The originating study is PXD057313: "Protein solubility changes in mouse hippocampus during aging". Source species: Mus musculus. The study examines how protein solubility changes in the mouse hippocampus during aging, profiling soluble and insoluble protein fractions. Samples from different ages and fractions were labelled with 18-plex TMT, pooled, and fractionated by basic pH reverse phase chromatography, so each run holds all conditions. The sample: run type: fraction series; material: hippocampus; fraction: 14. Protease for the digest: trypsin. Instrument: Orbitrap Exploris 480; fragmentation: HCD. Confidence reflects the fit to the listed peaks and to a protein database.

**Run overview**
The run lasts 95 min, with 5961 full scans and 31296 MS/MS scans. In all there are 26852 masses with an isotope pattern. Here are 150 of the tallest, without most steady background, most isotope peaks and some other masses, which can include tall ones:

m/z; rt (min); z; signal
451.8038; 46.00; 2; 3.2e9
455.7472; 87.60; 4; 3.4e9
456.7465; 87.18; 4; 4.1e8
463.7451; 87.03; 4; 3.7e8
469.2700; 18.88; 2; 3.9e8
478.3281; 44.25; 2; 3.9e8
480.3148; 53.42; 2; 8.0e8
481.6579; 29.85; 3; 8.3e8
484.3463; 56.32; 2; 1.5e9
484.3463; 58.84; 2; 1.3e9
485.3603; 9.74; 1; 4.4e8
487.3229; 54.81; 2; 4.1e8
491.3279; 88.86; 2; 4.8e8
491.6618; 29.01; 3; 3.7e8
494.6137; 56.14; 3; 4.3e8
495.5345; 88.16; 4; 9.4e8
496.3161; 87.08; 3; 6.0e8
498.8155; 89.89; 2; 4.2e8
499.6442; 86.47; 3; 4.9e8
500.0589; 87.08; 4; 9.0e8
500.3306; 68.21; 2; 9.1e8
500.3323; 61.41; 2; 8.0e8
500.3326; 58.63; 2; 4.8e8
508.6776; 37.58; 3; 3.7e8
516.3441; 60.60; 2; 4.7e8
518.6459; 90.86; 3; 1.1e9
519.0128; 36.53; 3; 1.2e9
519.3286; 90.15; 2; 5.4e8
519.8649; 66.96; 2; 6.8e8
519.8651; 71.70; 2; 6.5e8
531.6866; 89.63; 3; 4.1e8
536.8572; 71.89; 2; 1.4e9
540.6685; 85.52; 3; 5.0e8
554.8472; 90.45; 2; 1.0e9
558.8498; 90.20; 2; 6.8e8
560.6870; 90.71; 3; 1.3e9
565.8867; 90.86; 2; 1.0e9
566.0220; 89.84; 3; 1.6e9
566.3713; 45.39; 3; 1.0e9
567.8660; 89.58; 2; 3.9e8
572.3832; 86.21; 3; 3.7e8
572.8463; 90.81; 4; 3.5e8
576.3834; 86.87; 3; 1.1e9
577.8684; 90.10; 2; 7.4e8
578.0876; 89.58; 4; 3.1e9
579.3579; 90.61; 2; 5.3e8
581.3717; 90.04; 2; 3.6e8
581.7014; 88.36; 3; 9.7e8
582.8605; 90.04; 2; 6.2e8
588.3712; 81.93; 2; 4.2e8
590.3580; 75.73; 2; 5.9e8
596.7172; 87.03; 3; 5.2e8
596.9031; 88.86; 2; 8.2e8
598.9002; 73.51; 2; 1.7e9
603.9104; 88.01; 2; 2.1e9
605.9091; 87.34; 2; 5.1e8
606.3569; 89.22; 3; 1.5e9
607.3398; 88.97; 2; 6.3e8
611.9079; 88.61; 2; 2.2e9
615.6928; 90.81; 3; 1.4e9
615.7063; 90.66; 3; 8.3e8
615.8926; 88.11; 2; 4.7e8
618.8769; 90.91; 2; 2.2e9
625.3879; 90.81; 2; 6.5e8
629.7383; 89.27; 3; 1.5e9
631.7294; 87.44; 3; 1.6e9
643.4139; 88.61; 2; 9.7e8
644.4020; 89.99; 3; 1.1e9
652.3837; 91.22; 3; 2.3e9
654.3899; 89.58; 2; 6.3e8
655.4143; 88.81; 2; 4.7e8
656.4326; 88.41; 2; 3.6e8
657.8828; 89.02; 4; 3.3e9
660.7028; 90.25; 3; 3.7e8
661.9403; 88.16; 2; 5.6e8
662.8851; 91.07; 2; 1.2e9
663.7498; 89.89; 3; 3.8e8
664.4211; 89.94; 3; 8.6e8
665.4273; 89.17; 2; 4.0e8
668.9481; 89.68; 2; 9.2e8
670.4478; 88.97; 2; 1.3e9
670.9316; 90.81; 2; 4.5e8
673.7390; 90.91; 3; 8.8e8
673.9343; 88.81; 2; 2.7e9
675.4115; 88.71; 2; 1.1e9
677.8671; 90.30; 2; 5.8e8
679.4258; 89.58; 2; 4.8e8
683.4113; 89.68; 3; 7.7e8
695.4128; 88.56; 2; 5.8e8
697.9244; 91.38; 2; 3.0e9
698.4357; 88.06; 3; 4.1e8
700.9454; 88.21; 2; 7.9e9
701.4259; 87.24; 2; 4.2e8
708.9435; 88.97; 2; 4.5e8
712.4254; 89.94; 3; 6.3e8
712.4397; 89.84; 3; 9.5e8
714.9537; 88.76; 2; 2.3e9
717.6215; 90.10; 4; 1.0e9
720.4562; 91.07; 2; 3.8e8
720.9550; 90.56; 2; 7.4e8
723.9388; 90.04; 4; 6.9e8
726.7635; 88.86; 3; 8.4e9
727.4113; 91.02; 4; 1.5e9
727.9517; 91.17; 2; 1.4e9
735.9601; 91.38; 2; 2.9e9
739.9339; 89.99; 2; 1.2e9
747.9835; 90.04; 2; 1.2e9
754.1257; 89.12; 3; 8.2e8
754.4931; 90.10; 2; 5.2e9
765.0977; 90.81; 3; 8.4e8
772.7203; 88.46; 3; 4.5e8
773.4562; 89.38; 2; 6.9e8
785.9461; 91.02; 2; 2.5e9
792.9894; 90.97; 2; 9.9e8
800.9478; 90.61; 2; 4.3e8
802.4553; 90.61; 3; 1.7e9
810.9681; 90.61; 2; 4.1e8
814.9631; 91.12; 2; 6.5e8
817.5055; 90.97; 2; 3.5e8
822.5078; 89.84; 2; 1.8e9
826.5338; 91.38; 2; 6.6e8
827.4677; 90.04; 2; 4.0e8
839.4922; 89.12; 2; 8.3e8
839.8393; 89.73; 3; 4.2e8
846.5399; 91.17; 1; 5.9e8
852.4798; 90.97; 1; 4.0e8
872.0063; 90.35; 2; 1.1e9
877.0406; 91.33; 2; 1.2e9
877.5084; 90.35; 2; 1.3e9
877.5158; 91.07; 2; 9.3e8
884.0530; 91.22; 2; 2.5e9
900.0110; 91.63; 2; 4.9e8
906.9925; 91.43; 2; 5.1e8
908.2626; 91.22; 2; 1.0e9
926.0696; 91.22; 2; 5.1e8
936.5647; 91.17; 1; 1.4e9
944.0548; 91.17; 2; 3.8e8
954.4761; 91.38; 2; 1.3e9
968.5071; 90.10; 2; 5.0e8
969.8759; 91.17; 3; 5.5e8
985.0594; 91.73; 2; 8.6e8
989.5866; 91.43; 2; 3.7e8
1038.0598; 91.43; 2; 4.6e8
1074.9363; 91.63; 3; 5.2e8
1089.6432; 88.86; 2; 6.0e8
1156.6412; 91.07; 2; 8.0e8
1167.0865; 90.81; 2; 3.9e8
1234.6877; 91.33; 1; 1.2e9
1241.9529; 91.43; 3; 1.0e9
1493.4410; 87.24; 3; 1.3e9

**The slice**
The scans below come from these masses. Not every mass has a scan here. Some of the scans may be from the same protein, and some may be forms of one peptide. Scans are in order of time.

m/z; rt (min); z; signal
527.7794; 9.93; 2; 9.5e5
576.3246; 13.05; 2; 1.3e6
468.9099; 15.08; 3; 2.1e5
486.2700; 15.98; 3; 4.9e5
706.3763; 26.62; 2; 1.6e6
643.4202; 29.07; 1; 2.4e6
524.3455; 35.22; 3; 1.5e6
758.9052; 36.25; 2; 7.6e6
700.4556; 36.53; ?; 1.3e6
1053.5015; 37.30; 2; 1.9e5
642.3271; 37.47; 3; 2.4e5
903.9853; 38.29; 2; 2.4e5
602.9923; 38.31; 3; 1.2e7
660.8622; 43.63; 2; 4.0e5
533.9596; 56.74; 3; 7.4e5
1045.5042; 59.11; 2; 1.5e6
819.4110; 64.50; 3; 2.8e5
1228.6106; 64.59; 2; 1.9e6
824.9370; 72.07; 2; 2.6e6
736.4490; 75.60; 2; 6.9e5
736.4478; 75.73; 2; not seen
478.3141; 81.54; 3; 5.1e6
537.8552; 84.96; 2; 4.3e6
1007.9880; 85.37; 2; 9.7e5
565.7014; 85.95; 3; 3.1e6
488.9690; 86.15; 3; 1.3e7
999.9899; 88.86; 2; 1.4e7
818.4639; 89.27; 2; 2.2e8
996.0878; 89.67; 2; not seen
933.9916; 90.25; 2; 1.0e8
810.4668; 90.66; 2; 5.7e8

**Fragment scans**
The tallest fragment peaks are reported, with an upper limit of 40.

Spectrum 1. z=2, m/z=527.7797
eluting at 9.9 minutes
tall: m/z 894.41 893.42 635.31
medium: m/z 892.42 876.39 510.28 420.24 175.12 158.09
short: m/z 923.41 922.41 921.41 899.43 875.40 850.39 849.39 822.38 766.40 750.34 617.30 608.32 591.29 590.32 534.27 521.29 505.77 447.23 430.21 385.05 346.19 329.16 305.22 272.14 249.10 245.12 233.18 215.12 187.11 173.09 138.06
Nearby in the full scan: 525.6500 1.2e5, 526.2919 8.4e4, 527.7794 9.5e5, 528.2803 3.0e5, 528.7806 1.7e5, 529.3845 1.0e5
Ion assignments: 175.12 -> y1 +R, 346.19 -> y4 +GGG, 447.23 -> y5 +T, 534.27 -> y6 +S, 635.31 -> y7 +T, 420.24 -> b1 +(+304.21)-D, 521.29 -> b2 +T, 608.32 -> b3 +S, 766.40 -> b5 +TG, 158.09 -> y1-NH3, 215.12 -> y2-NH3, 272.14 -> y3-NH3, 329.16 -> y4-NH3, 430.21 -> y5-NH3, 617.30 -> y7-H2O, 590.32 -> b3-H2O, 305.22 -> cleaved tag
Interpretation: (+304.21)-DTSTGGGR (confidence 99%)
Source protein: Glutamate receptor ionotropic, NMDA 1 (Grin1, P35438)

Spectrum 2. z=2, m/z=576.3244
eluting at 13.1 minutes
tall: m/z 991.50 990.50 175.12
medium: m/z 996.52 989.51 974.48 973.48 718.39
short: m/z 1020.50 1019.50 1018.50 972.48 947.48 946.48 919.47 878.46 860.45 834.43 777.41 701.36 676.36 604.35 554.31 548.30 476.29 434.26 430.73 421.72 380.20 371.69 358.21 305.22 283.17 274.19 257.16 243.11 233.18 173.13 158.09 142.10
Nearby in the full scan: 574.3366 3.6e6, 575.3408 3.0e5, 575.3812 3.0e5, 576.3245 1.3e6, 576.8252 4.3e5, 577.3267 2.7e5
Ion assignments: 175.12 -> y1 +R, 274.19 -> y2 +V, 476.29 -> y4 +TT, 604.35 -> y5 +Q, 718.39 -> y6 +N, 434.26 -> b1 +(+304.21)-E, 548.30 -> b2 +N, 676.36 -> b3 +Q, 777.41 -> b4 +T, 878.46 -> b5 +T, 158.09 -> y1-NH3, 257.16 -> y2-NH3, 358.21 -> y3-NH3, 701.36 -> y6-NH3, 860.45 -> b5-H2O, 305.22 -> cleaved tag
Interpretation: (+304.21)-ENQTTVR (confidence 99%)
Source protein: Pleckstrin homology domain containing, family A member 5 (Plekha5, E9Q6H8)

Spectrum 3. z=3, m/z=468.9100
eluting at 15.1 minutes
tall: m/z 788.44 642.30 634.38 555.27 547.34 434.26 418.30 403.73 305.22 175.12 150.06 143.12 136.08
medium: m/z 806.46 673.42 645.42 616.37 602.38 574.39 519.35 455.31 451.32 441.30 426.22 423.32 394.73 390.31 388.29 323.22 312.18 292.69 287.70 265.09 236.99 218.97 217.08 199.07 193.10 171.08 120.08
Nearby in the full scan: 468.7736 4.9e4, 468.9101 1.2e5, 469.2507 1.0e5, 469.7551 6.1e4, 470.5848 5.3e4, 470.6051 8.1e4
Ion assignments: 175.12 -> y1 +R, 312.18 -> y2 +H, 426.22 -> y3 +N, 555.27 -> y4 +E, 642.30 -> y5 +S, 418.30 -> b1 +(+304.21)-L, 547.34 -> b2 +E, 634.38 -> b3 +S, 616.37 -> b3-H2O, 390.31 -> a1, 519.35 -> a2, 199.07 -> internal ES-H2O, 217.08 -> internal ES, 305.22 -> cleaved tag
Interpretation: (+304.21)-LESESENHR (confidence 99%)
Source protein: Histone-lysine N-methyltransferase ASH1L (Ash1l, Q99MY8)

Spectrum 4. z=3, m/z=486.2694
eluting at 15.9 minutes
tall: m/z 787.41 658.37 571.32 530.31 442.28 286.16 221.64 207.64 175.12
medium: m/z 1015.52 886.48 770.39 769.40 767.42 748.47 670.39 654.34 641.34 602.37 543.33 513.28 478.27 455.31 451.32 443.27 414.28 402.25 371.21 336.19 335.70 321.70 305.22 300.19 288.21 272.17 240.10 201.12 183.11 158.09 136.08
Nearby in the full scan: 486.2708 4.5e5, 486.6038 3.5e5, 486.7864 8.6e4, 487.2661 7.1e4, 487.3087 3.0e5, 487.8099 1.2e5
Ion assignments: 175.12 -> y1 +R, 288.21 -> y2 +I, 402.25 -> y3 +N, 530.31 -> y4 +Q, 658.37 -> y5 +Q, 787.41 -> y6 +E, 886.48 -> y7 +V, 1015.52 -> y8 +E, 442.28 -> b1 +(+304.21)-H, 221.64 -> b1++, 571.32 -> b2 +E, 286.16 -> b2++, 670.39 -> b3 +V, 335.70 -> b3++, 158.09 -> y1-NH3, 513.28 -> y4-NH3, 641.34 -> y5-NH3, 769.40 -> y6-H2O, 770.39 -> y6-NH3, 414.28 -> a1, 543.33 -> a2, 305.22 -> cleaved tag
Interpretation: (+304.21)-HEVEQQNIR (confidence 99%)
Source protein: Serine/threonine-protein kinase TAO3 (Taok3, Q8BYC6)

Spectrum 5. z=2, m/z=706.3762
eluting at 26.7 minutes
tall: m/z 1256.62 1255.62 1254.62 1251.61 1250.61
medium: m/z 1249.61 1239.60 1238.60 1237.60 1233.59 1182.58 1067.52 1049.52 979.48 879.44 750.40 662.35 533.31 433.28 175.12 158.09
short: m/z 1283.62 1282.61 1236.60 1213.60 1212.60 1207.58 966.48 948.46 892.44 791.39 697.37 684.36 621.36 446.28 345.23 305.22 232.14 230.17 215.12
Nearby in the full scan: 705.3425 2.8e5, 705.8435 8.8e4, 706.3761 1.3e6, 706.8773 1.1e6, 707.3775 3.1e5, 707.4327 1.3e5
Ion assignments: 175.12 -> y1 +R, 232.14 -> y2 +G, 345.23 -> y3 +I, 446.28 -> y4 +T, 533.31 -> y5 +S, 662.35 -> y6 +E, 791.39 -> y7 +E, 892.44 -> y8 +T, 979.48 -> y9 +S, 433.28 -> b1 +(+304.21)-Q, 621.36 -> b3 +ST, 750.40 -> b4 +E, 879.44 -> b5 +E, 966.48 -> b6 +S, 1067.52 -> b7 +T, 158.09 -> y1-NH3, 215.12 -> y2-NH3, 948.46 -> b6-H2O, 1049.52 -> b7-H2O, 697.37 -> prec-H2O++, 305.22 -> cleaved tag
Interpretation: (+304.21)-QSTEESTIGR (confidence 99%)
Source protein: Zinc transporter ZIP10 (Slc39a10, Q6P5F6)

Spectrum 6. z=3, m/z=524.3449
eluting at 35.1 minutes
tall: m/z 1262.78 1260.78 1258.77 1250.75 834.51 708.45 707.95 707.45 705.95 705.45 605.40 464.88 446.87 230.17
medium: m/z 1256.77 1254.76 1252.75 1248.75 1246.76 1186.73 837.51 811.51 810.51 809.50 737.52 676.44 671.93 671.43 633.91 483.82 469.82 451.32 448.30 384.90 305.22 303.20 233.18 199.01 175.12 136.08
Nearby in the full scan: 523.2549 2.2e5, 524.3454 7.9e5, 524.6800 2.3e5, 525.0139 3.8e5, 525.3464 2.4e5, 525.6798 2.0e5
Ion assignments: 451.32 -> y1 +K(+304.21), 605.40 -> y3 +PG, 303.20 -> y3++, 676.44 -> y4 +A, 834.51 -> y6 +GT, 737.52 -> b1 +(+304.21)-K(+304.21), 448.30 -> b3++ +GT, 483.82 -> b4++ +A, 305.22 -> cleaved tag
Interpretation: (+304.21)-K(+304.21)GTAPGK(+304.21) (confidence 90%)
Source protein: Junctional adhesion molecule A (F11r, O88792)

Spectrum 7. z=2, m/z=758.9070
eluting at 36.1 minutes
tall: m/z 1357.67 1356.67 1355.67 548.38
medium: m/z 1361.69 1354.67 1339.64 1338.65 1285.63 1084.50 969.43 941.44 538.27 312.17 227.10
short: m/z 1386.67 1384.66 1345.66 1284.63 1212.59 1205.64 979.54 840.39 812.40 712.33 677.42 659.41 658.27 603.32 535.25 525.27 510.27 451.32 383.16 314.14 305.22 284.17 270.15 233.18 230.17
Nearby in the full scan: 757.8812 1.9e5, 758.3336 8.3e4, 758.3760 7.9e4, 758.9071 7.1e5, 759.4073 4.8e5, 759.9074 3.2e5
Ion assignments: 451.32 -> y1 +K(+304.21), 548.38 -> y2 +P, 677.42 -> y3 +E, 712.33 -> b3 +(+304.21)-M(+15.99)EM, 840.39 -> b4 +Q, 969.43 -> b5 +E, 659.41 -> y3-H2O, 812.40 -> a4, 941.44 -> a5, 305.22 -> cleaved tag
Interpretation: (+304.21)-M(+15.99)EMQEPK(+304.21) (confidence 45%); (+304.21)-MEM(+15.99)QEPK(+304.21) (confidence 45%)
Positional isomers that this scan does not fully resolve.
Source protein: Sodium-coupled neutral amino acid transporter 5 (Slc38a5, Q3U1J0)

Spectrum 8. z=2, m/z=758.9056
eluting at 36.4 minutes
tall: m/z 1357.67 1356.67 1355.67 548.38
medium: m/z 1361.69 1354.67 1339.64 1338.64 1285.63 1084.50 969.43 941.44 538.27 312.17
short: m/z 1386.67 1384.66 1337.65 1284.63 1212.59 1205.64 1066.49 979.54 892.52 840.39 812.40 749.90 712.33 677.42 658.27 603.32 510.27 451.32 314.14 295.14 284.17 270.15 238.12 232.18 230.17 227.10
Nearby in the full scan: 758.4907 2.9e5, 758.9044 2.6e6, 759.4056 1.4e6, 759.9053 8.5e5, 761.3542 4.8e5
Ion assignments: 451.32 -> y1 +K(+304.21), 548.38 -> y2 +P, 677.42 -> y3 +E, 712.33 -> b3 +(+304.21)-M(+15.99)EM, 840.39 -> b4 +Q, 969.43 -> b5 +E, 1066.49 -> b6 +P, 812.40 -> a4, 941.44 -> a5, 749.90 -> prec-H2O++
Interpretation: (+304.21)-M(+15.99)EMQEPK(+304.21) (confidence 45%); (+304.21)-MEM(+15.99)QEPK(+304.21) (confidence 45%)
Positional isomers that this scan does not fully resolve.
Source protein: Sodium-coupled neutral amino acid transporter 5 (Slc38a5, Q3U1J0)

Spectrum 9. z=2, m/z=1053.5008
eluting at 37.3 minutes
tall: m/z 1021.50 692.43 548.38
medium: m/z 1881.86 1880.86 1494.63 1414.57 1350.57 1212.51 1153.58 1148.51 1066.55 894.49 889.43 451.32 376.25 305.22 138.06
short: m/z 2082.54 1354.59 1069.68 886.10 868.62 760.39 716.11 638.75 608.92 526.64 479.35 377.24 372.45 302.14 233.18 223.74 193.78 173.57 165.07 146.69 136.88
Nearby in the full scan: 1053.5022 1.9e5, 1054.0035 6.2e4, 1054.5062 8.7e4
Ion assignments: 451.32 -> y1 +K(+304.21), 548.38 -> y2 +P, 692.43 -> y4 +GS, 894.49 -> y6 +SD, 1066.55 -> y8 +GD, 1153.58 -> y9 +S, 376.25 -> b1 +(+304.21)-A, 1212.51 -> b9, 1414.57 -> b11 +SD, 760.39 -> b5-CH4SO, 889.43 -> b6-CH4SO, 1148.51 -> b9-CH4SO, 1350.57 -> b11-CH4SO, 1494.63 -> b13-CH4SO, 1021.50 -> prec-CH4SO++, 305.22 -> cleaved tag
Interpretation: (+304.21)-AM(+15.99)GDEESGDSDGSPK(+304.21) (confidence 99%)
Source protein: Disks large-associated protein 3 (Dlgap3, Q6PFD5)

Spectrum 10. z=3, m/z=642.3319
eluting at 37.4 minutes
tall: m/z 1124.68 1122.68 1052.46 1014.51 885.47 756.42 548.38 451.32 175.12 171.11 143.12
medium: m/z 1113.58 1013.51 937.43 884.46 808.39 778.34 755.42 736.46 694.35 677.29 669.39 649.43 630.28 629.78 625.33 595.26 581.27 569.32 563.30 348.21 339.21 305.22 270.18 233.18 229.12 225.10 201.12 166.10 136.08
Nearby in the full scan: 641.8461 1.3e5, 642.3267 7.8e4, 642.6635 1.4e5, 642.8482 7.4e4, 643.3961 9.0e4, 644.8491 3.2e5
Ion assignments: 451.32 -> y1 +K(+304.21), 548.38 -> y2 +P, 649.43 -> y3 +T, 736.46 -> y4 +S, 563.30 -> b2 +(+304.21)-EE, 694.35 -> b3 +M, 808.39 -> b4 +N, 937.43 -> b5 +E, 1052.46 -> b6 +D, 595.26 -> b7++ +H, 629.78 -> b8-H2O++, 305.22 -> cleaved tag, 630.28 -> b8-H2O++ iso1
Interpretation: (+304.21)-EEMNEDHSTPK(+304.21) (confidence 90%)
Source protein: Serine/threonine-protein kinase TAO3 (Taok3, Q8BYC6)

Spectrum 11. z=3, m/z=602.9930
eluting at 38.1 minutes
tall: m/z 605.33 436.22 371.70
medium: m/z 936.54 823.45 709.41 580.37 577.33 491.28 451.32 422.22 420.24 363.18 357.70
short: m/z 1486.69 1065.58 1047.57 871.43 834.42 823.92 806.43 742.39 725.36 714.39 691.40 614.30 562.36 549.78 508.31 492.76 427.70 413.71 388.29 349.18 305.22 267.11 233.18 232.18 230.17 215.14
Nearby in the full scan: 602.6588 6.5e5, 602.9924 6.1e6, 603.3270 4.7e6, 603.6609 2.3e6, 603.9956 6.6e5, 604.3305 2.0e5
Ion assignments: 451.32 -> y1 +K(+304.21), 580.37 -> y2 +E, 709.41 -> y3 +E, 823.45 -> y4 +N, 936.54 -> y5 +I, 1065.58 -> y6 +E, 420.24 -> b1 +(+304.21)-D, 491.28 -> b2 +A, 605.33 -> b3 +N, 742.39 -> b4 +H, 371.70 -> b4++, 871.43 -> b5 +E, 436.22 -> b5++, 492.76 -> b6++ +I, 549.78 -> b7++ +N, 614.30 -> b8++ +E, 562.36 -> y2-H2O, 691.40 -> y3-H2O, 806.43 -> y4-NH3, 1047.57 -> y6-H2O, 725.36 -> b4-NH3, 363.18 -> b4-NH3++, 427.70 -> b5-NH3++, 577.33 -> a3, 714.39 -> a4, 267.11 -> internal HE, 305.22 -> cleaved tag
Interpretation: (+304.21)-DANHEINEEK(+304.21) (confidence 99%)
Source protein: Kalirin (Kalrn, A2CG49)

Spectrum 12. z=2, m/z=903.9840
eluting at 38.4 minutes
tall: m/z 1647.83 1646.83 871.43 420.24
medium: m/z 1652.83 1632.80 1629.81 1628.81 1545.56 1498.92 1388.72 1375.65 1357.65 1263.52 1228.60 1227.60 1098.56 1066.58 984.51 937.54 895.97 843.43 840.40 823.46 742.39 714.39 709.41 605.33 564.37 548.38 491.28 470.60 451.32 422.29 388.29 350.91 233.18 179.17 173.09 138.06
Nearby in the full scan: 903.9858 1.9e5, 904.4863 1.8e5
Same neutral mass as scan 11, in a different charge state and at about the same time. Shared peaks include scan 11's b1, b2, b3, b4, b5, y1, y3 and y4.
Ion assignments: 451.32 -> y1 +K(+304.21), 709.41 -> y3 +EE, 823.46 -> y4 +N, 420.24 -> b1 +(+304.21)-D, 491.28 -> b2 +A, 605.33 -> b3 +N, 742.39 -> b4 +H, 871.43 -> b5 +E, 984.51 -> b6 +I, 1098.56 -> b7 +N, 1227.60 -> b8 +E, 714.39 -> a4, 843.43 -> a5
Interpretation: (+304.21)-DANHEINEEK(+304.21) (confidence 99%)
Source protein: Kalirin (Kalrn, A2CG49)

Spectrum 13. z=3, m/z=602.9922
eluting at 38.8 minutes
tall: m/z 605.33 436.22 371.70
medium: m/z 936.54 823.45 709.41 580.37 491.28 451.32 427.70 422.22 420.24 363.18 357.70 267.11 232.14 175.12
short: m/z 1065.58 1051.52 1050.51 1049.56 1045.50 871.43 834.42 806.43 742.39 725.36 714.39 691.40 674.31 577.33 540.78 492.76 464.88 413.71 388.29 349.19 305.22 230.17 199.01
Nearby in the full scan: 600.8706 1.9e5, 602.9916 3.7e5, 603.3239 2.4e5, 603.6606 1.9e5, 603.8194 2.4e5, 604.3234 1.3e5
The same neutral mass as scan 12, at another charge and at about the same time. Shared peaks include that scan's b1, b2, b3, b4, b5, y1, y3 and y4.
Ion assignments: 451.32 -> y1 +K(+304.21), 580.37 -> y2 +E, 709.41 -> y3 +E, 823.45 -> y4 +N, 936.54 -> y5 +I, 1065.58 -> y6 +E, 420.24 -> b1 +(+304.21)-D, 491.28 -> b2 +A, 605.33 -> b3 +N, 742.39 -> b4 +H, 371.70 -> b4++, 871.43 -> b5 +E, 436.22 -> b5++, 492.76 -> b6++ +I, 691.40 -> y3-H2O, 806.43 -> y4-NH3, 725.36 -> b4-NH3, 363.18 -> b4-NH3++, 427.70 -> b5-NH3++, 540.78 -> b7-H2O++, 577.33 -> a3, 714.39 -> a4, 267.11 -> internal HE, 305.22 -> cleaved tag
Interpretation: (+304.21)-DANHEINEEK(+304.21) (confidence 99%)
Source protein: Kalirin (Kalrn, A2CG49)

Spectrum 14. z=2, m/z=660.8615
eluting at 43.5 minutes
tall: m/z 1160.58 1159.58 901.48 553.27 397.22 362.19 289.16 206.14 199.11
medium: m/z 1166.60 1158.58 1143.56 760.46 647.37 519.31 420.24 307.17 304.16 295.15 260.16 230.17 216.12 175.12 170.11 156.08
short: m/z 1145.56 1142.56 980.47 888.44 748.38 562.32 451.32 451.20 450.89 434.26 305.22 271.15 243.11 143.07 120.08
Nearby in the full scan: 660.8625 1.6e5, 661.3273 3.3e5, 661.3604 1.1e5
Ion assignments: 175.12 -> y1 +R, 304.16 -> y2 +E, 901.48 -> y7, 420.24 -> b1 +(+304.21)-D, 519.31 -> b2 +V, 647.37 -> b3 +Q, 760.46 -> b4 +L, 305.22 -> cleaved tag
Interpretation: (+304.21)-DVQLQEER (confidence 99%)
Source protein: Zinc finger SWIM-type containing 9 (Zswim9, A0A0R4J1C4)

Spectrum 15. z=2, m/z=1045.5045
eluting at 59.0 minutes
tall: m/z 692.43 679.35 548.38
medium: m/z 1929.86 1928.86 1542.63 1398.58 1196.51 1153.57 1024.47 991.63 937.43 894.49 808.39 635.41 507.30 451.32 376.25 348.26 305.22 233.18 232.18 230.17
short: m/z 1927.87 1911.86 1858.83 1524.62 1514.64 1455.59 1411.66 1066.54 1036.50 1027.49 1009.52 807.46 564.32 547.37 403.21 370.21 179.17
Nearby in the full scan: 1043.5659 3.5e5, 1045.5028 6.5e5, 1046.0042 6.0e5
Against scan 9, the neutral mass is about 15.99 Da lighter. Recurring here: scan 9's b1, y1, y2, y4, y6, y8 and y9. Moved by the same mass: scan 9's b9 to 1196.51, b11 to 1398.58.
Ion assignments: 451.32 -> y1 +K(+304.21), 548.38 -> y2 +P, 635.41 -> y3 +S, 692.43 -> y4 +G, 807.46 -> y5 +D, 894.49 -> y6 +S, 1009.52 -> y7 +D, 1066.54 -> y8 +G, 1153.57 -> y9 +S, 1411.66 -> y11 +EE, 376.25 -> b1 +(+304.21)-A, 507.30 -> b2 +M, 564.32 -> b3 +G, 679.35 -> b4 +D, 808.39 -> b5 +E, 937.43 -> b6 +E, 1024.47 -> b7 +S, 1196.51 -> b9 +GD, 1398.58 -> b11 +SD, 1455.59 -> b12 +G, 1542.63 -> b13 +S, 1524.62 -> b13-H2O, 348.26 -> a1, 1514.64 -> a13, 1036.50 -> prec-H2O++, 305.22 -> cleaved tag
Interpretation: (+304.21)-AMGDEESGDSDGSPK(+304.21) (confidence 99%)
Source protein: Disks large-associated protein 3 (Dlgap3, Q6PFD5)

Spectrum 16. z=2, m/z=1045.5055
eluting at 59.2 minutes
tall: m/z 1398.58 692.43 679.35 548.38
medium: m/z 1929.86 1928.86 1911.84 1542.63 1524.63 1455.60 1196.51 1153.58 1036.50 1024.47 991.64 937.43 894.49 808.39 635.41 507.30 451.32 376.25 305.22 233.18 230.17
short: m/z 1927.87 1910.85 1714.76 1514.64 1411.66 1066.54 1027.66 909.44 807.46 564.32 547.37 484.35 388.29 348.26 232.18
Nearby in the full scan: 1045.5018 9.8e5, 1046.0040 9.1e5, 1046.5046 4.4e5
Same precursor as scan 15 and at about the same time. Shared peaks include scan 15's y2, y3, y4, y5, y6, y8, y9 and y11.
Ion assignments: 451.32 -> y1 +K(+304.21), 548.38 -> y2 +P, 635.41 -> y3 +S, 692.43 -> y4 +G, 807.46 -> y5 +D, 894.49 -> y6 +S, 1066.54 -> y8 +GD, 1153.58 -> y9 +S, 1411.66 -> y11 +EE, 1714.76 -> y14 +MGD, 376.25 -> b1 +(+304.21)-A, 507.30 -> b2 +M, 564.32 -> b3 +G, 679.35 -> b4 +D, 808.39 -> b5 +E, 937.43 -> b6 +E, 1024.47 -> b7 +S, 1196.51 -> b9 +GD, 1398.58 -> b11 +SD, 1455.60 -> b12 +G, 1542.63 -> b13 +S, 1524.63 -> b13-H2O, 348.26 -> a1, 909.44 -> a6, 1514.64 -> a13, 1036.50 -> prec-H2O++, 305.22 -> cleaved tag
Interpretation: (+304.21)-AMGDEESGDSDGSPK(+304.21) (confidence 99%)
Source protein: Disks large-associated protein 3 (Dlgap3, Q6PFD5)

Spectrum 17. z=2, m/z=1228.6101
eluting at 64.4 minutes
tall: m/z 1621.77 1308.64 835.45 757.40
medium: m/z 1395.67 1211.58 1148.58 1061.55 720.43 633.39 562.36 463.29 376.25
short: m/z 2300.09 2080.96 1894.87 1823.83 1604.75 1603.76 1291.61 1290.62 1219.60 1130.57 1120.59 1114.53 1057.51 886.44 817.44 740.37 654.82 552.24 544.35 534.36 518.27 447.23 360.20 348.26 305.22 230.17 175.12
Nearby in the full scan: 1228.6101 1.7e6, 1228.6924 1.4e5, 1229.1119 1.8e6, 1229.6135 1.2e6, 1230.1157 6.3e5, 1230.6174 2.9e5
Ion assignments: 175.12 -> y1 +R, 360.20 -> y3 +GQ, 447.23 -> y4 +S, 518.27 -> y5 +A, 757.40 -> y8 +PAA, 886.44 -> y9 +E, 1057.51 -> y11 +GN, 1114.53 -> y12 +G, 1211.58 -> y13 +P, 1308.64 -> y14 +P, 654.82 -> y14++, 1395.67 -> y15 +S, 1621.77 -> y17 +PE, 1823.83 -> y19 +SD, 1894.87 -> y20 +A, 2080.96 -> y22 +SV, 376.25 -> b1 +(+304.21)-A, 463.29 -> b2 +S, 562.36 -> b3 +V, 633.39 -> b4 +A, 720.43 -> b5 +S, 835.45 -> b6 +D, 1061.55 -> b8 +PE, 1148.58 -> b9 +S, 740.37 -> y8-NH3, 1290.62 -> y14-H2O, 1291.61 -> y14-NH3, 1603.76 -> y17-H2O, 1604.75 -> y17-NH3, 544.35 -> b3-H2O, 817.44 -> b6-H2O, 1130.57 -> b9-H2O, 348.26 -> a1, 534.36 -> a3, 1120.59 -> a9, 1219.60 -> prec-H2O++, 552.24 -> internal PPGGNE, 305.22 -> cleaved tag
Interpretation: (+304.21)-ASVASDPESPPGGNEPAAASGQR (confidence 99%)
Source protein: mRNA cap guanine-N(7) methyltransferase (Rnmt, Q9D0L8)

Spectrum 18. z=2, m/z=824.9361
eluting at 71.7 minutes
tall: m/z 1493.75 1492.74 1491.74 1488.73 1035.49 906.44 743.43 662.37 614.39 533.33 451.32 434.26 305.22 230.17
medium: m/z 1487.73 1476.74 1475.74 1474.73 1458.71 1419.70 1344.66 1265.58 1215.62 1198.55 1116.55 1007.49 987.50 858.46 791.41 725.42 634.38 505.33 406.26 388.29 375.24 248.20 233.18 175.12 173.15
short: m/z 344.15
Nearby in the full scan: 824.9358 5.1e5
Ion assignments: 451.32 -> y1 +K(+304.21), 614.39 -> y2 +Y, 743.43 -> y3 +E, 858.46 -> y4 +D, 987.50 -> y5 +E, 1116.55 -> y6 +E, 1215.62 -> y7 +V, 434.26 -> b1 +(+304.21)-E, 533.33 -> b2 +V, 662.37 -> b3 +E, 791.41 -> b4 +E, 906.44 -> b5 +D, 1035.49 -> b6 +E, 1198.55 -> b7 +Y, 725.42 -> y3-H2O, 406.26 -> a1, 505.33 -> a2, 634.38 -> a3, 1007.49 -> a6, 305.22 -> cleaved tag
Interpretation: (+304.21)-EVEEDEYK(+304.21) (confidence 99%)
Source protein: Endoplasmin (Hsp90b1, P08113)

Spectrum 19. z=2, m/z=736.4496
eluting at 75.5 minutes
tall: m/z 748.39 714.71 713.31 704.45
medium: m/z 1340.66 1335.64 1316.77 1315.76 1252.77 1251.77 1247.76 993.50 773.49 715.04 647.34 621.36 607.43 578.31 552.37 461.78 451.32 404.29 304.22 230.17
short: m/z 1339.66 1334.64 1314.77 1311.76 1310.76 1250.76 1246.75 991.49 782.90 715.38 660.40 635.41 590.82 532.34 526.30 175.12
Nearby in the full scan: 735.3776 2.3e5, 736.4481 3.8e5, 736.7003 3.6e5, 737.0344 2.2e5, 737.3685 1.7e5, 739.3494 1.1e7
Ion assignments: 451.32 -> y1 +K(+304.21), 552.37 -> y2 +T, 404.29 -> b1 +(+304.21)-V, 532.34 -> b2 +Q, 660.40 -> b3 +Q, 773.49 -> b4 +L, 635.41 -> y3-CH4SO, 461.78 -> y5-H2O++, 526.30 -> y6-NH3++, 704.45 -> prec-CH4SO++
Interpretation: (+304.21)-VQQLM(+15.99)TK(+304.21) (confidence 90%)
Source protein: Eukaryotic translation initiation factor 4 gamma 3 (Eif4g3, Q80XI3)

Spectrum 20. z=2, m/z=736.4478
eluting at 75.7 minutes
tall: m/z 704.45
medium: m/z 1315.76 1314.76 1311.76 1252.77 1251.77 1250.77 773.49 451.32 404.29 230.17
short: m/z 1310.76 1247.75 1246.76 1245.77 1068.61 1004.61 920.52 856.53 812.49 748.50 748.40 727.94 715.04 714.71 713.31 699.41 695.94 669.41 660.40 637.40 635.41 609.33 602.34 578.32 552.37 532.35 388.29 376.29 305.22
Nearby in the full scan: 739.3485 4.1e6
Same precursor as scan 19 and at about the same time. Recurring here: that scan's b1, b2, b3, b4, y1 and y2.
Ion assignments: 451.32 -> y1 +K(+304.21), 552.37 -> y2 +T, 699.41 -> y3 +M(+15.99), 812.49 -> y4 +L, 1068.61 -> y6 +QQ, 404.29 -> b1 +(+304.21)-V, 532.35 -> b2 +Q, 660.40 -> b3 +Q, 773.49 -> b4 +L, 920.52 -> b5 +M(+15.99), 635.41 -> y3-CH4SO, 748.50 -> y4-CH4SO, 1004.61 -> y6-CH4SO, 856.53 -> b5-CH4SO, 376.29 -> a1, 704.45 -> prec-CH4SO++, 727.94 -> prec-NH3++, 305.22 -> cleaved tag
Interpretation: (+304.21)-VQQLM(+15.99)TK(+304.21) (confidence 99%)
Source protein: Eukaryotic translation initiation factor 4 gamma 3 (Eif4g3, Q80XI3)

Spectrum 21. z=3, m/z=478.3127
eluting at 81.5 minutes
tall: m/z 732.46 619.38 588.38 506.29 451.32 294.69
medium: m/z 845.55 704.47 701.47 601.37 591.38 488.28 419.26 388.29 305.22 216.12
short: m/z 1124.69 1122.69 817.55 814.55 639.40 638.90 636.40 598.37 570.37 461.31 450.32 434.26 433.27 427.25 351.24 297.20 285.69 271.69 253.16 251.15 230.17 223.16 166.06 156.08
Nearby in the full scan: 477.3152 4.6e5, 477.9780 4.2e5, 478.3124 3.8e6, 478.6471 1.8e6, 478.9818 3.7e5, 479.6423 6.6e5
Ion assignments: 451.32 -> y1 +K(+304.21), 588.38 -> y2 +H, 294.69 -> y2++, 701.47 -> y3 +L, 351.24 -> y3++, 814.55 -> y4 +L, 419.26 -> b1 +(+304.21)-N, 506.29 -> b2 +S, 619.38 -> b3 +I, 732.46 -> b4 +L, 845.55 -> b5 +L, 570.37 -> y2-H2O, 488.28 -> b2-H2O, 601.37 -> b3-H2O, 591.38 -> a3, 704.47 -> a4, 817.55 -> a5, 223.16 -> internal LH-CO, 251.15 -> internal LH, 305.22 -> cleaved tag
Interpretation: (+304.21)-NSILLHK(+304.21) (confidence 95%)
Source protein: Potassium/sodium hyperpolarization-activated cyclic nucleotide-gated channel 4 (Hcn4, O70507) (or a close relative)

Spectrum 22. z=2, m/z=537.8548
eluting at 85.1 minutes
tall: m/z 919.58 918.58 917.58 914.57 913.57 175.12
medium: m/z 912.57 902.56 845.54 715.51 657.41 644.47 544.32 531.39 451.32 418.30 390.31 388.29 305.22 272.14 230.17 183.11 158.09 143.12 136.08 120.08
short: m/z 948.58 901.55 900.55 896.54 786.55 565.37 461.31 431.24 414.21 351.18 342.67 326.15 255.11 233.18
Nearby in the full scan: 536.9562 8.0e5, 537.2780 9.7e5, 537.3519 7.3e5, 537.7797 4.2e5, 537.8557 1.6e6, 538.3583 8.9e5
Ion assignments: 175.12 -> y1 +R, 431.24 -> y4 +AAN, 544.32 -> y5 +L, 657.41 -> y6 +I, 418.30 -> b1 +(+304.21)-L, 531.39 -> b2 +I, 644.47 -> b3 +L, 715.51 -> b4 +A, 786.55 -> b5 +A, 158.09 -> y1-NH3, 272.14 -> y2-NH3, 414.21 -> y4-NH3, 390.31 -> a1, 305.22 -> cleaved tag
Interpretation: (+304.21)-LILAANR (confidence 99%)
Source protein: Transport and Golgi organization 2 homolog (Tango2, P54797)

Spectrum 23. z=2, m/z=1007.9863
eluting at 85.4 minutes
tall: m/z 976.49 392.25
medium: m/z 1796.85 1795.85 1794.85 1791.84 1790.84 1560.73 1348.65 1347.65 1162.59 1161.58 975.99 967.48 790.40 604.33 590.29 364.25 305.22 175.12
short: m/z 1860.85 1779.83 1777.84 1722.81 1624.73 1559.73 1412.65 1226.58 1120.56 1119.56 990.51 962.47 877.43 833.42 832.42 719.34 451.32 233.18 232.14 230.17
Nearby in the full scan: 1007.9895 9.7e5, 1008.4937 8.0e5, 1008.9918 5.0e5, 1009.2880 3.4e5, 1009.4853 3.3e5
Ion assignments: 175.12 -> y1 +R, 392.25 -> b1 +(+304.21)-S, 604.33 -> b3 +PD, 790.40 -> b5 +AD, 877.43 -> b6 +S, 990.51 -> b7 +I, 1119.56 -> b8 +E, 590.29 -> y6-CH4SO, 719.34 -> y7-CH4SO, 832.42 -> y8-CH4SO, 1161.58 -> y11-CH4SO, 1347.65 -> y13-CH4SO, 1559.73 -> y15-CH4SO, 364.25 -> a1, 975.99 -> prec-CH4SO++, 305.22 -> cleaved tag, 833.42 -> y8-CH4SO iso1
Interpretation: (+304.21)-SPDADSIEIEGTSSM(+15.99)R (confidence 90%)
Source protein: Neurocan core protein (Ncan, P55066)

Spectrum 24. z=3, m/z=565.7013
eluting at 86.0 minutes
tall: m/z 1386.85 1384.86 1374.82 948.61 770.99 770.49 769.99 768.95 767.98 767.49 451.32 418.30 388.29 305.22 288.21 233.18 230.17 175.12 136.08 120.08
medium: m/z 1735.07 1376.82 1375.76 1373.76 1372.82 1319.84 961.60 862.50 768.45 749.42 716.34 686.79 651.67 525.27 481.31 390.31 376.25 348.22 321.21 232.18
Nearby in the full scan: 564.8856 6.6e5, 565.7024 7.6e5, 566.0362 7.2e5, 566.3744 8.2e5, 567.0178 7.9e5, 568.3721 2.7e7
Ion assignments: 175.12 -> y1 +R, 1319.84 -> y10, 376.25 -> b1 +(+304.21)-A, 749.42 -> b6, 862.50 -> b7 +L, 305.22 -> cleaved tag
Interpretation: (+304.21)-AAGTSGLILK(+304.21)R (confidence 90%)
Source protein: Inositol-trisphosphate 3-kinase A (Itpka, Q8R071)

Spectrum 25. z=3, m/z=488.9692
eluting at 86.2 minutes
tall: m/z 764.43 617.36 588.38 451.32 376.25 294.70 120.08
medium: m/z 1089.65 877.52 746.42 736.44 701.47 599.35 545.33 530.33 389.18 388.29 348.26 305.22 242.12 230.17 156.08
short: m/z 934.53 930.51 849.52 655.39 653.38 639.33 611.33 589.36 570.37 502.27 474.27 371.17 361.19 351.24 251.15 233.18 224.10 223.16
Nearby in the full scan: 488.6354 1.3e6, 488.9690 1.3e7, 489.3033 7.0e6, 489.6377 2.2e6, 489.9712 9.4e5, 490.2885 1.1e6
Ion assignments: 451.32 -> y1 +K(+304.21), 588.38 -> y2 +H, 294.70 -> y2++, 701.47 -> y3 +L, 351.24 -> y3++, 1089.65 -> y7, 545.33 -> y7++, 376.25 -> b1 +(+304.21)-A, 530.33 -> b3 +PG, 617.36 -> b4 +S, 764.43 -> b5 +F, 877.52 -> b6 +L, 570.37 -> y2-H2O, 599.35 -> b4-H2O, 746.42 -> b5-H2O, 348.26 -> a1, 589.36 -> a4, 736.44 -> a5, 849.52 -> a6, 223.16 -> internal LH-CO, 224.10 -> internal PGS-H2O, 242.12 -> internal PGS, 251.15 -> internal LH, 389.18 -> internal PGSF, 502.27 -> internal PGSFL, 639.33 -> internal PGSFLH, 120.08 -> immonium F, 305.22 -> cleaved tag
Interpretation: (+304.21)-APGSFLHK(+304.21) (confidence 99%)
Source protein: Probable G-protein coupled receptor 162 (Gpr162, Q3UN16)

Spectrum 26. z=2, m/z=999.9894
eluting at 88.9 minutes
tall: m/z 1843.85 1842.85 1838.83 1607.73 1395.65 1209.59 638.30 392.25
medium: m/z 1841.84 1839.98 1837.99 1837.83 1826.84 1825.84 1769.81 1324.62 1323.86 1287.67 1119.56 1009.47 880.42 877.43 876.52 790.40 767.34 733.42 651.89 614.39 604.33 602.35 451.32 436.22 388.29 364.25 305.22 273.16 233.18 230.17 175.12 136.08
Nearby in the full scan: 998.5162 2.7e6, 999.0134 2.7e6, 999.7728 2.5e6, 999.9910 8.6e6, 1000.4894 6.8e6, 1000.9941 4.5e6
Compared with scan 23, the neutral mass is about 15.99 Da lighter. Recurring here: scan 23's b1, b3, b5, b6, b8 and y1.
Ion assignments: 175.12 -> y1 +R, 638.30 -> y6, 767.34 -> y7 +E, 880.42 -> y8 +I, 1009.47 -> y9 +E, 1209.59 -> y11 +SI, 1324.62 -> y12 +D, 1395.65 -> y13 +A, 1607.73 -> y15 +PD, 392.25 -> b1 +(+304.21)-S, 604.33 -> b3 +PD, 790.40 -> b5 +AD, 877.43 -> b6 +S, 1119.56 -> b8 +IE, 364.25 -> a1, 305.22 -> cleaved tag
Interpretation: (+304.21)-SPDADSIEIEGTSSMR (confidence 99%)
Source protein: Neurocan core protein (Ncan, P55066)

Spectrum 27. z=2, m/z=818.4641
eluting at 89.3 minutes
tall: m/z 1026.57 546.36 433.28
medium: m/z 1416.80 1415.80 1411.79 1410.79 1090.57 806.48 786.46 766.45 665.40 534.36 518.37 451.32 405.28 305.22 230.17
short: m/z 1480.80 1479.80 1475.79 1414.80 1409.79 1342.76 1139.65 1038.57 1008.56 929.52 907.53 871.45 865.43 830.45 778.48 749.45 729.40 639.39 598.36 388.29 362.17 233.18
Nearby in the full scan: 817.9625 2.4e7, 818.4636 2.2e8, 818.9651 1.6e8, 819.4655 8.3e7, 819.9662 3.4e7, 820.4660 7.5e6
Ion assignments: 451.32 -> y1 +K(+304.21), 598.36 -> y2 +M(+15.99), 729.40 -> y3 +M, 830.45 -> y4 +T, 1090.57 -> y6 +PY, 433.28 -> b1 +(+304.21)-Q, 546.36 -> b2 +I, 806.48 -> b4 +PY, 907.53 -> b5 +T, 1038.57 -> b6 +M, 534.36 -> y2-CH4SO, 665.40 -> y3-CH4SO, 766.45 -> y4-CH4SO, 929.52 -> y5-CH4SO, 1026.57 -> y6-CH4SO, 1139.65 -> y7-CH4SO, 405.28 -> a1, 518.37 -> a2, 778.48 -> a4, 786.46 -> prec-CH4SO++, 362.17 -> internal PYT, 305.22 -> cleaved tag
Interpretation: (+304.21)-QIPYTMM(+15.99)K(+304.21) (confidence 99%)
Source protein: Solute carrier family 25 member 3 (Slc25a3, Q8VEM8)

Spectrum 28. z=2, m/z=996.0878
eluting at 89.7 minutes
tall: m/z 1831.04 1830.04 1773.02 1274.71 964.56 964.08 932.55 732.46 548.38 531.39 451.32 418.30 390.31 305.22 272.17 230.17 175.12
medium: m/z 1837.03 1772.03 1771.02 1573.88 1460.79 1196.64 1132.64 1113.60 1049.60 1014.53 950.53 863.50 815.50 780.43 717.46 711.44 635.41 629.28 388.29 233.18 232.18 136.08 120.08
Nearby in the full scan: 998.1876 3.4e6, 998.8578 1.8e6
Ion assignments: 175.12 -> y1 +R, 272.17 -> y2 +P, 1274.71 -> y9, 1460.79 -> y10 +W, 1573.88 -> y11 +I, 418.30 -> b1 +(+304.21)-I, 531.39 -> b2 +I, 717.46 -> b3 +W, 390.31 -> a1, 305.22 -> cleaved tag
Interpretation: (+304.21)-IIWPGGETEK(+304.21)PR (confidence 90%)
Source protein: Glutamate receptor ionotropic, NMDA 1 (Grin1, P35438)

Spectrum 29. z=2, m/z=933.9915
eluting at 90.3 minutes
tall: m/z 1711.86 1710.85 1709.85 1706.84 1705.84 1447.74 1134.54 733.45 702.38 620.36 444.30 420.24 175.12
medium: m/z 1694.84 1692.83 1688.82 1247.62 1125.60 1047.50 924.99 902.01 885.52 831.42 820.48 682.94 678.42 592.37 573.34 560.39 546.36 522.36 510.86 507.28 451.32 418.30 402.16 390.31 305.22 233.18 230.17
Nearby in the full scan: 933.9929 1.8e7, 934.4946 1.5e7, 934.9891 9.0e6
Ion assignments: 175.12 -> y1 +R, 444.30 -> y4 +GLV, 573.34 -> y5 +E, 702.38 -> y6 +E, 831.42 -> y7 +E, 1047.50 -> y9 +SE, 1134.54 -> y10 +S, 1247.62 -> y11 +I, 1447.74 -> y13 +SL, 420.24 -> b1 +(+304.21)-D, 507.28 -> b2 +S, 620.36 -> b3 +L, 733.45 -> b4 +I, 820.48 -> b5 +S, 592.37 -> a3, 924.99 -> prec-H2O++, 305.22 -> cleaved tag
Interpretation: (+304.21)-DSLISSEEEEGLVR (confidence 99%)
Source protein: Metabotropic glutamate receptor 5 (Grm5, Q3UVX5)

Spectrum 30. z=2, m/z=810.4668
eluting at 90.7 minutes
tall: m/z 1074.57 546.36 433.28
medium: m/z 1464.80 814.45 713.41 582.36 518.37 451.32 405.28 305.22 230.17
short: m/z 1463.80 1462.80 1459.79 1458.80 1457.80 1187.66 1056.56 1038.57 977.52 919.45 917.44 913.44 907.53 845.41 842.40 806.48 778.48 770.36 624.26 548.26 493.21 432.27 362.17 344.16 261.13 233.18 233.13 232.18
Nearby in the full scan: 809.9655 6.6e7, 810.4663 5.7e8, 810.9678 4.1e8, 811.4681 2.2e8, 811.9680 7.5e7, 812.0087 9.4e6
Relative to scan 27, this peptide measures about 15.99 Da lighter. Recurring here: that scan's b1, b2, b4, b5, b6 and y1. Moved by the same mass: scan 27's y2 to 582.36, y3 to 713.41, y4 to 814.45, y6 to 1074.57.
Ion assignments: 451.32 -> y1 +K(+304.21), 582.36 -> y2 +M, 713.41 -> y3 +M, 814.45 -> y4 +T, 977.52 -> y5 +Y, 1074.57 -> y6 +P, 1187.66 -> y7 +I, 433.28 -> b1 +(+304.21)-Q, 546.36 -> b2 +I, 806.48 -> b4 +PY, 907.53 -> b5 +T, 1038.57 -> b6 +M, 1056.56 -> y6-H2O, 405.28 -> a1, 518.37 -> a2, 778.48 -> a4, 233.13 -> internal PY-CO, 261.13 -> internal PY, 344.16 -> internal PYT-H2O, 362.17 -> internal PYT, 493.21 -> internal PYTM, 624.26 -> internal PYTMM, 305.22 -> cleaved tag
Interpretation: (+304.21)-QIPYTMMK(+304.21) (confidence 99%)
Source protein: Solute carrier family 25 member 3 (Slc25a3, Q8VEM8)

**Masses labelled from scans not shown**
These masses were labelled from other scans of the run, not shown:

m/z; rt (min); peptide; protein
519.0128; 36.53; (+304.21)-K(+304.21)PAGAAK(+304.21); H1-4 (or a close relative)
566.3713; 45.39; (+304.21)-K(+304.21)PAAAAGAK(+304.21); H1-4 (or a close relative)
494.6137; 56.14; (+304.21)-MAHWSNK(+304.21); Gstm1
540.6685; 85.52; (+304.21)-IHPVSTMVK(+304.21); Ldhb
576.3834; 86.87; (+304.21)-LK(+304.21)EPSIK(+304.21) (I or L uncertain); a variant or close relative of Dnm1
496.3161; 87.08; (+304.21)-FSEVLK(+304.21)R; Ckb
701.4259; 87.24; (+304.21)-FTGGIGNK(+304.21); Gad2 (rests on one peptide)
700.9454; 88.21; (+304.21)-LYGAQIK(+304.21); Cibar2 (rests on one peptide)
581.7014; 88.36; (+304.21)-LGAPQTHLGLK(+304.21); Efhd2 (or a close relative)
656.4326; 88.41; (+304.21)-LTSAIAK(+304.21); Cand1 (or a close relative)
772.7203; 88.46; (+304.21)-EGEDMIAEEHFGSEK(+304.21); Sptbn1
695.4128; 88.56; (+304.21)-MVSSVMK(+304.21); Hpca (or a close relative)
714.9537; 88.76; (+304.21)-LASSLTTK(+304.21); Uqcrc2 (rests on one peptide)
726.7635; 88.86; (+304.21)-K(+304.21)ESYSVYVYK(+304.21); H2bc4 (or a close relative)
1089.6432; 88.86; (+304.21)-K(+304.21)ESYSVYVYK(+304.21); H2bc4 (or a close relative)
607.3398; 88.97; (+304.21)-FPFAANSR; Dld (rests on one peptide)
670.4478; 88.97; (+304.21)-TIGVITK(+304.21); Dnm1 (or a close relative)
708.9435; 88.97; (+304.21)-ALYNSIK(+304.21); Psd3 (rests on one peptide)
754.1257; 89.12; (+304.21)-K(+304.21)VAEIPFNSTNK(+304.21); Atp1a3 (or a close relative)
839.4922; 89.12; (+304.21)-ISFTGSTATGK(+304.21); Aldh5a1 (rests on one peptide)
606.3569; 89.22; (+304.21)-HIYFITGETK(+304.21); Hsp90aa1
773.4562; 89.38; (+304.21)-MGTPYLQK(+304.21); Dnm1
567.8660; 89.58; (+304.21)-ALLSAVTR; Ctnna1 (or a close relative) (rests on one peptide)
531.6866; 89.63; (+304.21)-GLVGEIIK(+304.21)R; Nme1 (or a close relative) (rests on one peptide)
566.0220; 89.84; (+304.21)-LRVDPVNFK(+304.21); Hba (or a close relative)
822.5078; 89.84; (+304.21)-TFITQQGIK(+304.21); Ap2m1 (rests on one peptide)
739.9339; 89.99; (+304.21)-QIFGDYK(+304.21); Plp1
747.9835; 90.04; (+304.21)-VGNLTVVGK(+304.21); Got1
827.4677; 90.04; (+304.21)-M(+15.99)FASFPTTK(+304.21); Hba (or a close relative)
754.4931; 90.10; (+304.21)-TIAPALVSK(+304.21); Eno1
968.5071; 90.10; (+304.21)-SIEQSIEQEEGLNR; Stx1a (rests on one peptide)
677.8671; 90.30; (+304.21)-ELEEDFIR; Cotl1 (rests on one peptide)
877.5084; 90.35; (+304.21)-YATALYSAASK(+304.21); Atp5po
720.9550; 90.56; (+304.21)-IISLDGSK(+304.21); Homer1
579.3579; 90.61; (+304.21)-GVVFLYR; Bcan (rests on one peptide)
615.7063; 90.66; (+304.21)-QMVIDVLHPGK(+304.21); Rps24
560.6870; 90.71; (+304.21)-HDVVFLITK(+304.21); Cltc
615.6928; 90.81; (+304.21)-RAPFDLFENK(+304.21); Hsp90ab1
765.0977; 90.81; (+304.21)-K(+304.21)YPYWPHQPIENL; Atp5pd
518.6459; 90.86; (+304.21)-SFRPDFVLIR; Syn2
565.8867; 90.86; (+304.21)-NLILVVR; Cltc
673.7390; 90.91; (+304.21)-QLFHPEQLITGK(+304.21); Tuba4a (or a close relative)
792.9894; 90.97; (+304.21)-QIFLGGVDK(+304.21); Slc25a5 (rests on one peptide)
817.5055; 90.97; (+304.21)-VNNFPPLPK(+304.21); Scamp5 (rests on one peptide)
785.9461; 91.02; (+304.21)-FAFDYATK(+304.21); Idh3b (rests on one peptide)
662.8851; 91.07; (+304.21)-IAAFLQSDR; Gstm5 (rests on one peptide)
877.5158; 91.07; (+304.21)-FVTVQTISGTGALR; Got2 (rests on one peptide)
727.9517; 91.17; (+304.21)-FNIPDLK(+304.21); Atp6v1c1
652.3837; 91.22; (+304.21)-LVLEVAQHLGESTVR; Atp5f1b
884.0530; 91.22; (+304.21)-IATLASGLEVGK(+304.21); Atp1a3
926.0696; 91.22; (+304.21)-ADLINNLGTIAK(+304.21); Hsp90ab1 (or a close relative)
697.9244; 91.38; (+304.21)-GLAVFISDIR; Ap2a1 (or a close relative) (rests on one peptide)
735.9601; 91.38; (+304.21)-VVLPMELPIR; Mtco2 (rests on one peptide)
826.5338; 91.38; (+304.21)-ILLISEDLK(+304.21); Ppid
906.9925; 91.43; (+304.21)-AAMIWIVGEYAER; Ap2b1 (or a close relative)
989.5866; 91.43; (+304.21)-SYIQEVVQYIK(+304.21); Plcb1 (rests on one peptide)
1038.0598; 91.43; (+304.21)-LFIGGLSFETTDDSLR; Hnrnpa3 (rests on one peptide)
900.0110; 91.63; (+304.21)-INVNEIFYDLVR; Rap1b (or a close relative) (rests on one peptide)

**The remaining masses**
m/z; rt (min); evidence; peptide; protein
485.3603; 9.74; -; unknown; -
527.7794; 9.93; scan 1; (+304.21)-DTSTGGGR; Grin1
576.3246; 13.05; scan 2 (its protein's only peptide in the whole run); (+304.21)-ENQTTVR; Plekha5 (rests on one peptide)
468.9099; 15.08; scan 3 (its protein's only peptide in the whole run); (+304.21)-LESESENHR; Ash1l (rests on one peptide)
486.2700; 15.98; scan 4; (+304.21)-HEVEQQNIR; Taok3
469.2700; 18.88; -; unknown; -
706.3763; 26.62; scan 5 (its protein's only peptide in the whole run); (+304.21)-QSTEESTIGR; Slc39a10 (rests on one peptide)
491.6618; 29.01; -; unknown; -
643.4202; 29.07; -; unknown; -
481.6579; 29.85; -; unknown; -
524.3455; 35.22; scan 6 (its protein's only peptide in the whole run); (+304.21)-K(+304.21)GTAPGK(+304.21); F11r (rests on one peptide)
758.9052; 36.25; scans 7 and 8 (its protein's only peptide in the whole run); (+304.21)-M(+15.99)EMQEPK(+304.21) (site uncertain); Slc38a5 (rests on one peptide)
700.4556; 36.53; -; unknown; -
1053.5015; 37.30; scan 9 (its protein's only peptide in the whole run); (+304.21)-AM(+15.99)GDEESGDSDGSPK(+304.21); Dlgap3 (rests on one peptide)
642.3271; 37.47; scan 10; (+304.21)-EEMNEDHSTPK(+304.21); Taok3
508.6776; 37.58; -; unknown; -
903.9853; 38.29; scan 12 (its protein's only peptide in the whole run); (+304.21)-DANHEINEEK(+304.21); Kalrn (rests on one peptide)
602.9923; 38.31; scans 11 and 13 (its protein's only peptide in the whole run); (+304.21)-DANHEINEEK(+304.21); Kalrn (rests on one peptide)
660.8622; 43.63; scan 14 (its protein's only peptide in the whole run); (+304.21)-DVQLQEER; Zswim9 (rests on one peptide)
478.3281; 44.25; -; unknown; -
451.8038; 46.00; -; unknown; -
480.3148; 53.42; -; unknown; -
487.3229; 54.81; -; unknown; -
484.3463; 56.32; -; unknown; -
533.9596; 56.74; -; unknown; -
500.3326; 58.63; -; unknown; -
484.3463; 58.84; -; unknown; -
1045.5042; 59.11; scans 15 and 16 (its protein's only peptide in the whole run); (+304.21)-AMGDEESGDSDGSPK(+304.21); Dlgap3 (rests on one peptide)
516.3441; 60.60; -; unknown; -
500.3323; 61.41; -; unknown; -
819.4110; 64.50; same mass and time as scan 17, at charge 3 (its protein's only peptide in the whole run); (+304.21)-ASVASDPESPPGGNEPAAASGQR; Rnmt (rests on one peptide)
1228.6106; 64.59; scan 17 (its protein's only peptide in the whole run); (+304.21)-ASVASDPESPPGGNEPAAASGQR; Rnmt (rests on one peptide)
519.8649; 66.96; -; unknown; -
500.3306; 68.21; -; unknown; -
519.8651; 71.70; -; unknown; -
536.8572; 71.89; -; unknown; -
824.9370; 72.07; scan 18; (+304.21)-EVEEDEYK(+304.21); Hsp90b1
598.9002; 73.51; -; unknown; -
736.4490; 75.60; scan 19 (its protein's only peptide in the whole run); (+304.21)-VQQLM(+15.99)TK(+304.21); Eif4g3 (rests on one peptide)
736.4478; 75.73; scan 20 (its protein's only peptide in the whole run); (+304.21)-VQQLM(+15.99)TK(+304.21); Eif4g3 (rests on one peptide)
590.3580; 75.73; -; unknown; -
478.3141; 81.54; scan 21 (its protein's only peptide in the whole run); (+304.21)-NSILLHK(+304.21); Hcn4 (or a close relative) (rests on one peptide)
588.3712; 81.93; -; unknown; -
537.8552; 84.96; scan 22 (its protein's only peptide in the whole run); (+304.21)-LILAANR; Tango2 (rests on one peptide)
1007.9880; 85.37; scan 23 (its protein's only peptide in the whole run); (+304.21)-SPDADSIEIEGTSSM(+15.99)R; Ncan (rests on one peptide)
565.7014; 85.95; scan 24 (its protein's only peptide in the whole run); (+304.21)-AAGTSGLILK(+304.21)R; Itpka (rests on one peptide)
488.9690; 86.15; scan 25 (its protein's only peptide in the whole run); (+304.21)-APGSFLHK(+304.21); Gpr162 (rests on one peptide)
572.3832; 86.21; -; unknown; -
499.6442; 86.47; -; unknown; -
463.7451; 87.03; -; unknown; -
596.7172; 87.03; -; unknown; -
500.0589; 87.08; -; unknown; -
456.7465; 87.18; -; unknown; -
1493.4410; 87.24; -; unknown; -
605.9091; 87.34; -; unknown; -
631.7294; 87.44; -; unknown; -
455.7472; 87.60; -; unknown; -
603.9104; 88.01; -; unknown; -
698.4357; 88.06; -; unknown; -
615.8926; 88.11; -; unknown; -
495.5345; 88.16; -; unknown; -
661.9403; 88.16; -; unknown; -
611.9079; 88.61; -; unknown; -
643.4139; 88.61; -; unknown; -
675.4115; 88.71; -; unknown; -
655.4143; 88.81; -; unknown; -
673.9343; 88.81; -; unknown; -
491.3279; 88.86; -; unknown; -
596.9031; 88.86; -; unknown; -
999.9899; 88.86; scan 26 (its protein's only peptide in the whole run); (+304.21)-SPDADSIEIEGTSSMR; Ncan (rests on one peptide)
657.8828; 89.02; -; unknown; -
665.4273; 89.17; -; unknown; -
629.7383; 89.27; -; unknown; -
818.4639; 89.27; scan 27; (+304.21)-QIPYTMM(+15.99)K(+304.21); Slc25a3
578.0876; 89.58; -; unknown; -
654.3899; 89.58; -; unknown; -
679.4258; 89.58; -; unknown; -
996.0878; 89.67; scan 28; (+304.21)-IIWPGGETEK(+304.21)PR; Grin1
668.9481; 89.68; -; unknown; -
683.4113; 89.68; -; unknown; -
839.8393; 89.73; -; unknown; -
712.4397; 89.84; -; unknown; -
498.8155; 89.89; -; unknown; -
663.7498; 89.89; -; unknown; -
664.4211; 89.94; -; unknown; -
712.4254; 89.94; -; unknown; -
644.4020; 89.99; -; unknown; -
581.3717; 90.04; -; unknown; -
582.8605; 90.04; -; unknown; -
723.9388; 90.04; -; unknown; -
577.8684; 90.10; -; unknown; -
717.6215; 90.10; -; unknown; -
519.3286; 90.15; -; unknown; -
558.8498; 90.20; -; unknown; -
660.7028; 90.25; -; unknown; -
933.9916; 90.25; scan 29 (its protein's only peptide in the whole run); (+304.21)-DSLISSEEEEGLVR; Grm5 (rests on one peptide)
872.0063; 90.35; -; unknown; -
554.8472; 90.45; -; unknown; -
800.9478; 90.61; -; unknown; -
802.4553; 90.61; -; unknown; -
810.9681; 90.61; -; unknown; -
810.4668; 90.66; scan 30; (+304.21)-QIPYTMMK(+304.21); Slc25a3
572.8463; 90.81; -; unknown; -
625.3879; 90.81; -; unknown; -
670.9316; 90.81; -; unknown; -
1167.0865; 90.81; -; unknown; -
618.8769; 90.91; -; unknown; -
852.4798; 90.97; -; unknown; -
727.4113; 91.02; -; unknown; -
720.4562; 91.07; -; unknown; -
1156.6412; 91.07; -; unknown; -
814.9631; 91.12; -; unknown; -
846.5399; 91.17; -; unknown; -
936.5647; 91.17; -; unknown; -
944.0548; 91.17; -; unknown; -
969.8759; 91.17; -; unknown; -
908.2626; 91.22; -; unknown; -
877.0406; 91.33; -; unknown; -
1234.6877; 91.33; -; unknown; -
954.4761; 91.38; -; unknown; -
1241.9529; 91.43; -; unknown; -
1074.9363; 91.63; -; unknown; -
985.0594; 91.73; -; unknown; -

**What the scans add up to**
- Scans 1 and 28: 2 peptides of Glutamate receptor ionotropic, NMDA 1 (Grin1, P35438). These scans cover residues 379-390 and 899-906 of its 938 residues.
- Scans 4 and 10: 2 peptides of Serine/threonine-protein kinase TAO3 (Taok3, Q8BYC6). These scans cover residues 565-575 and 624-632 of its 898 residues.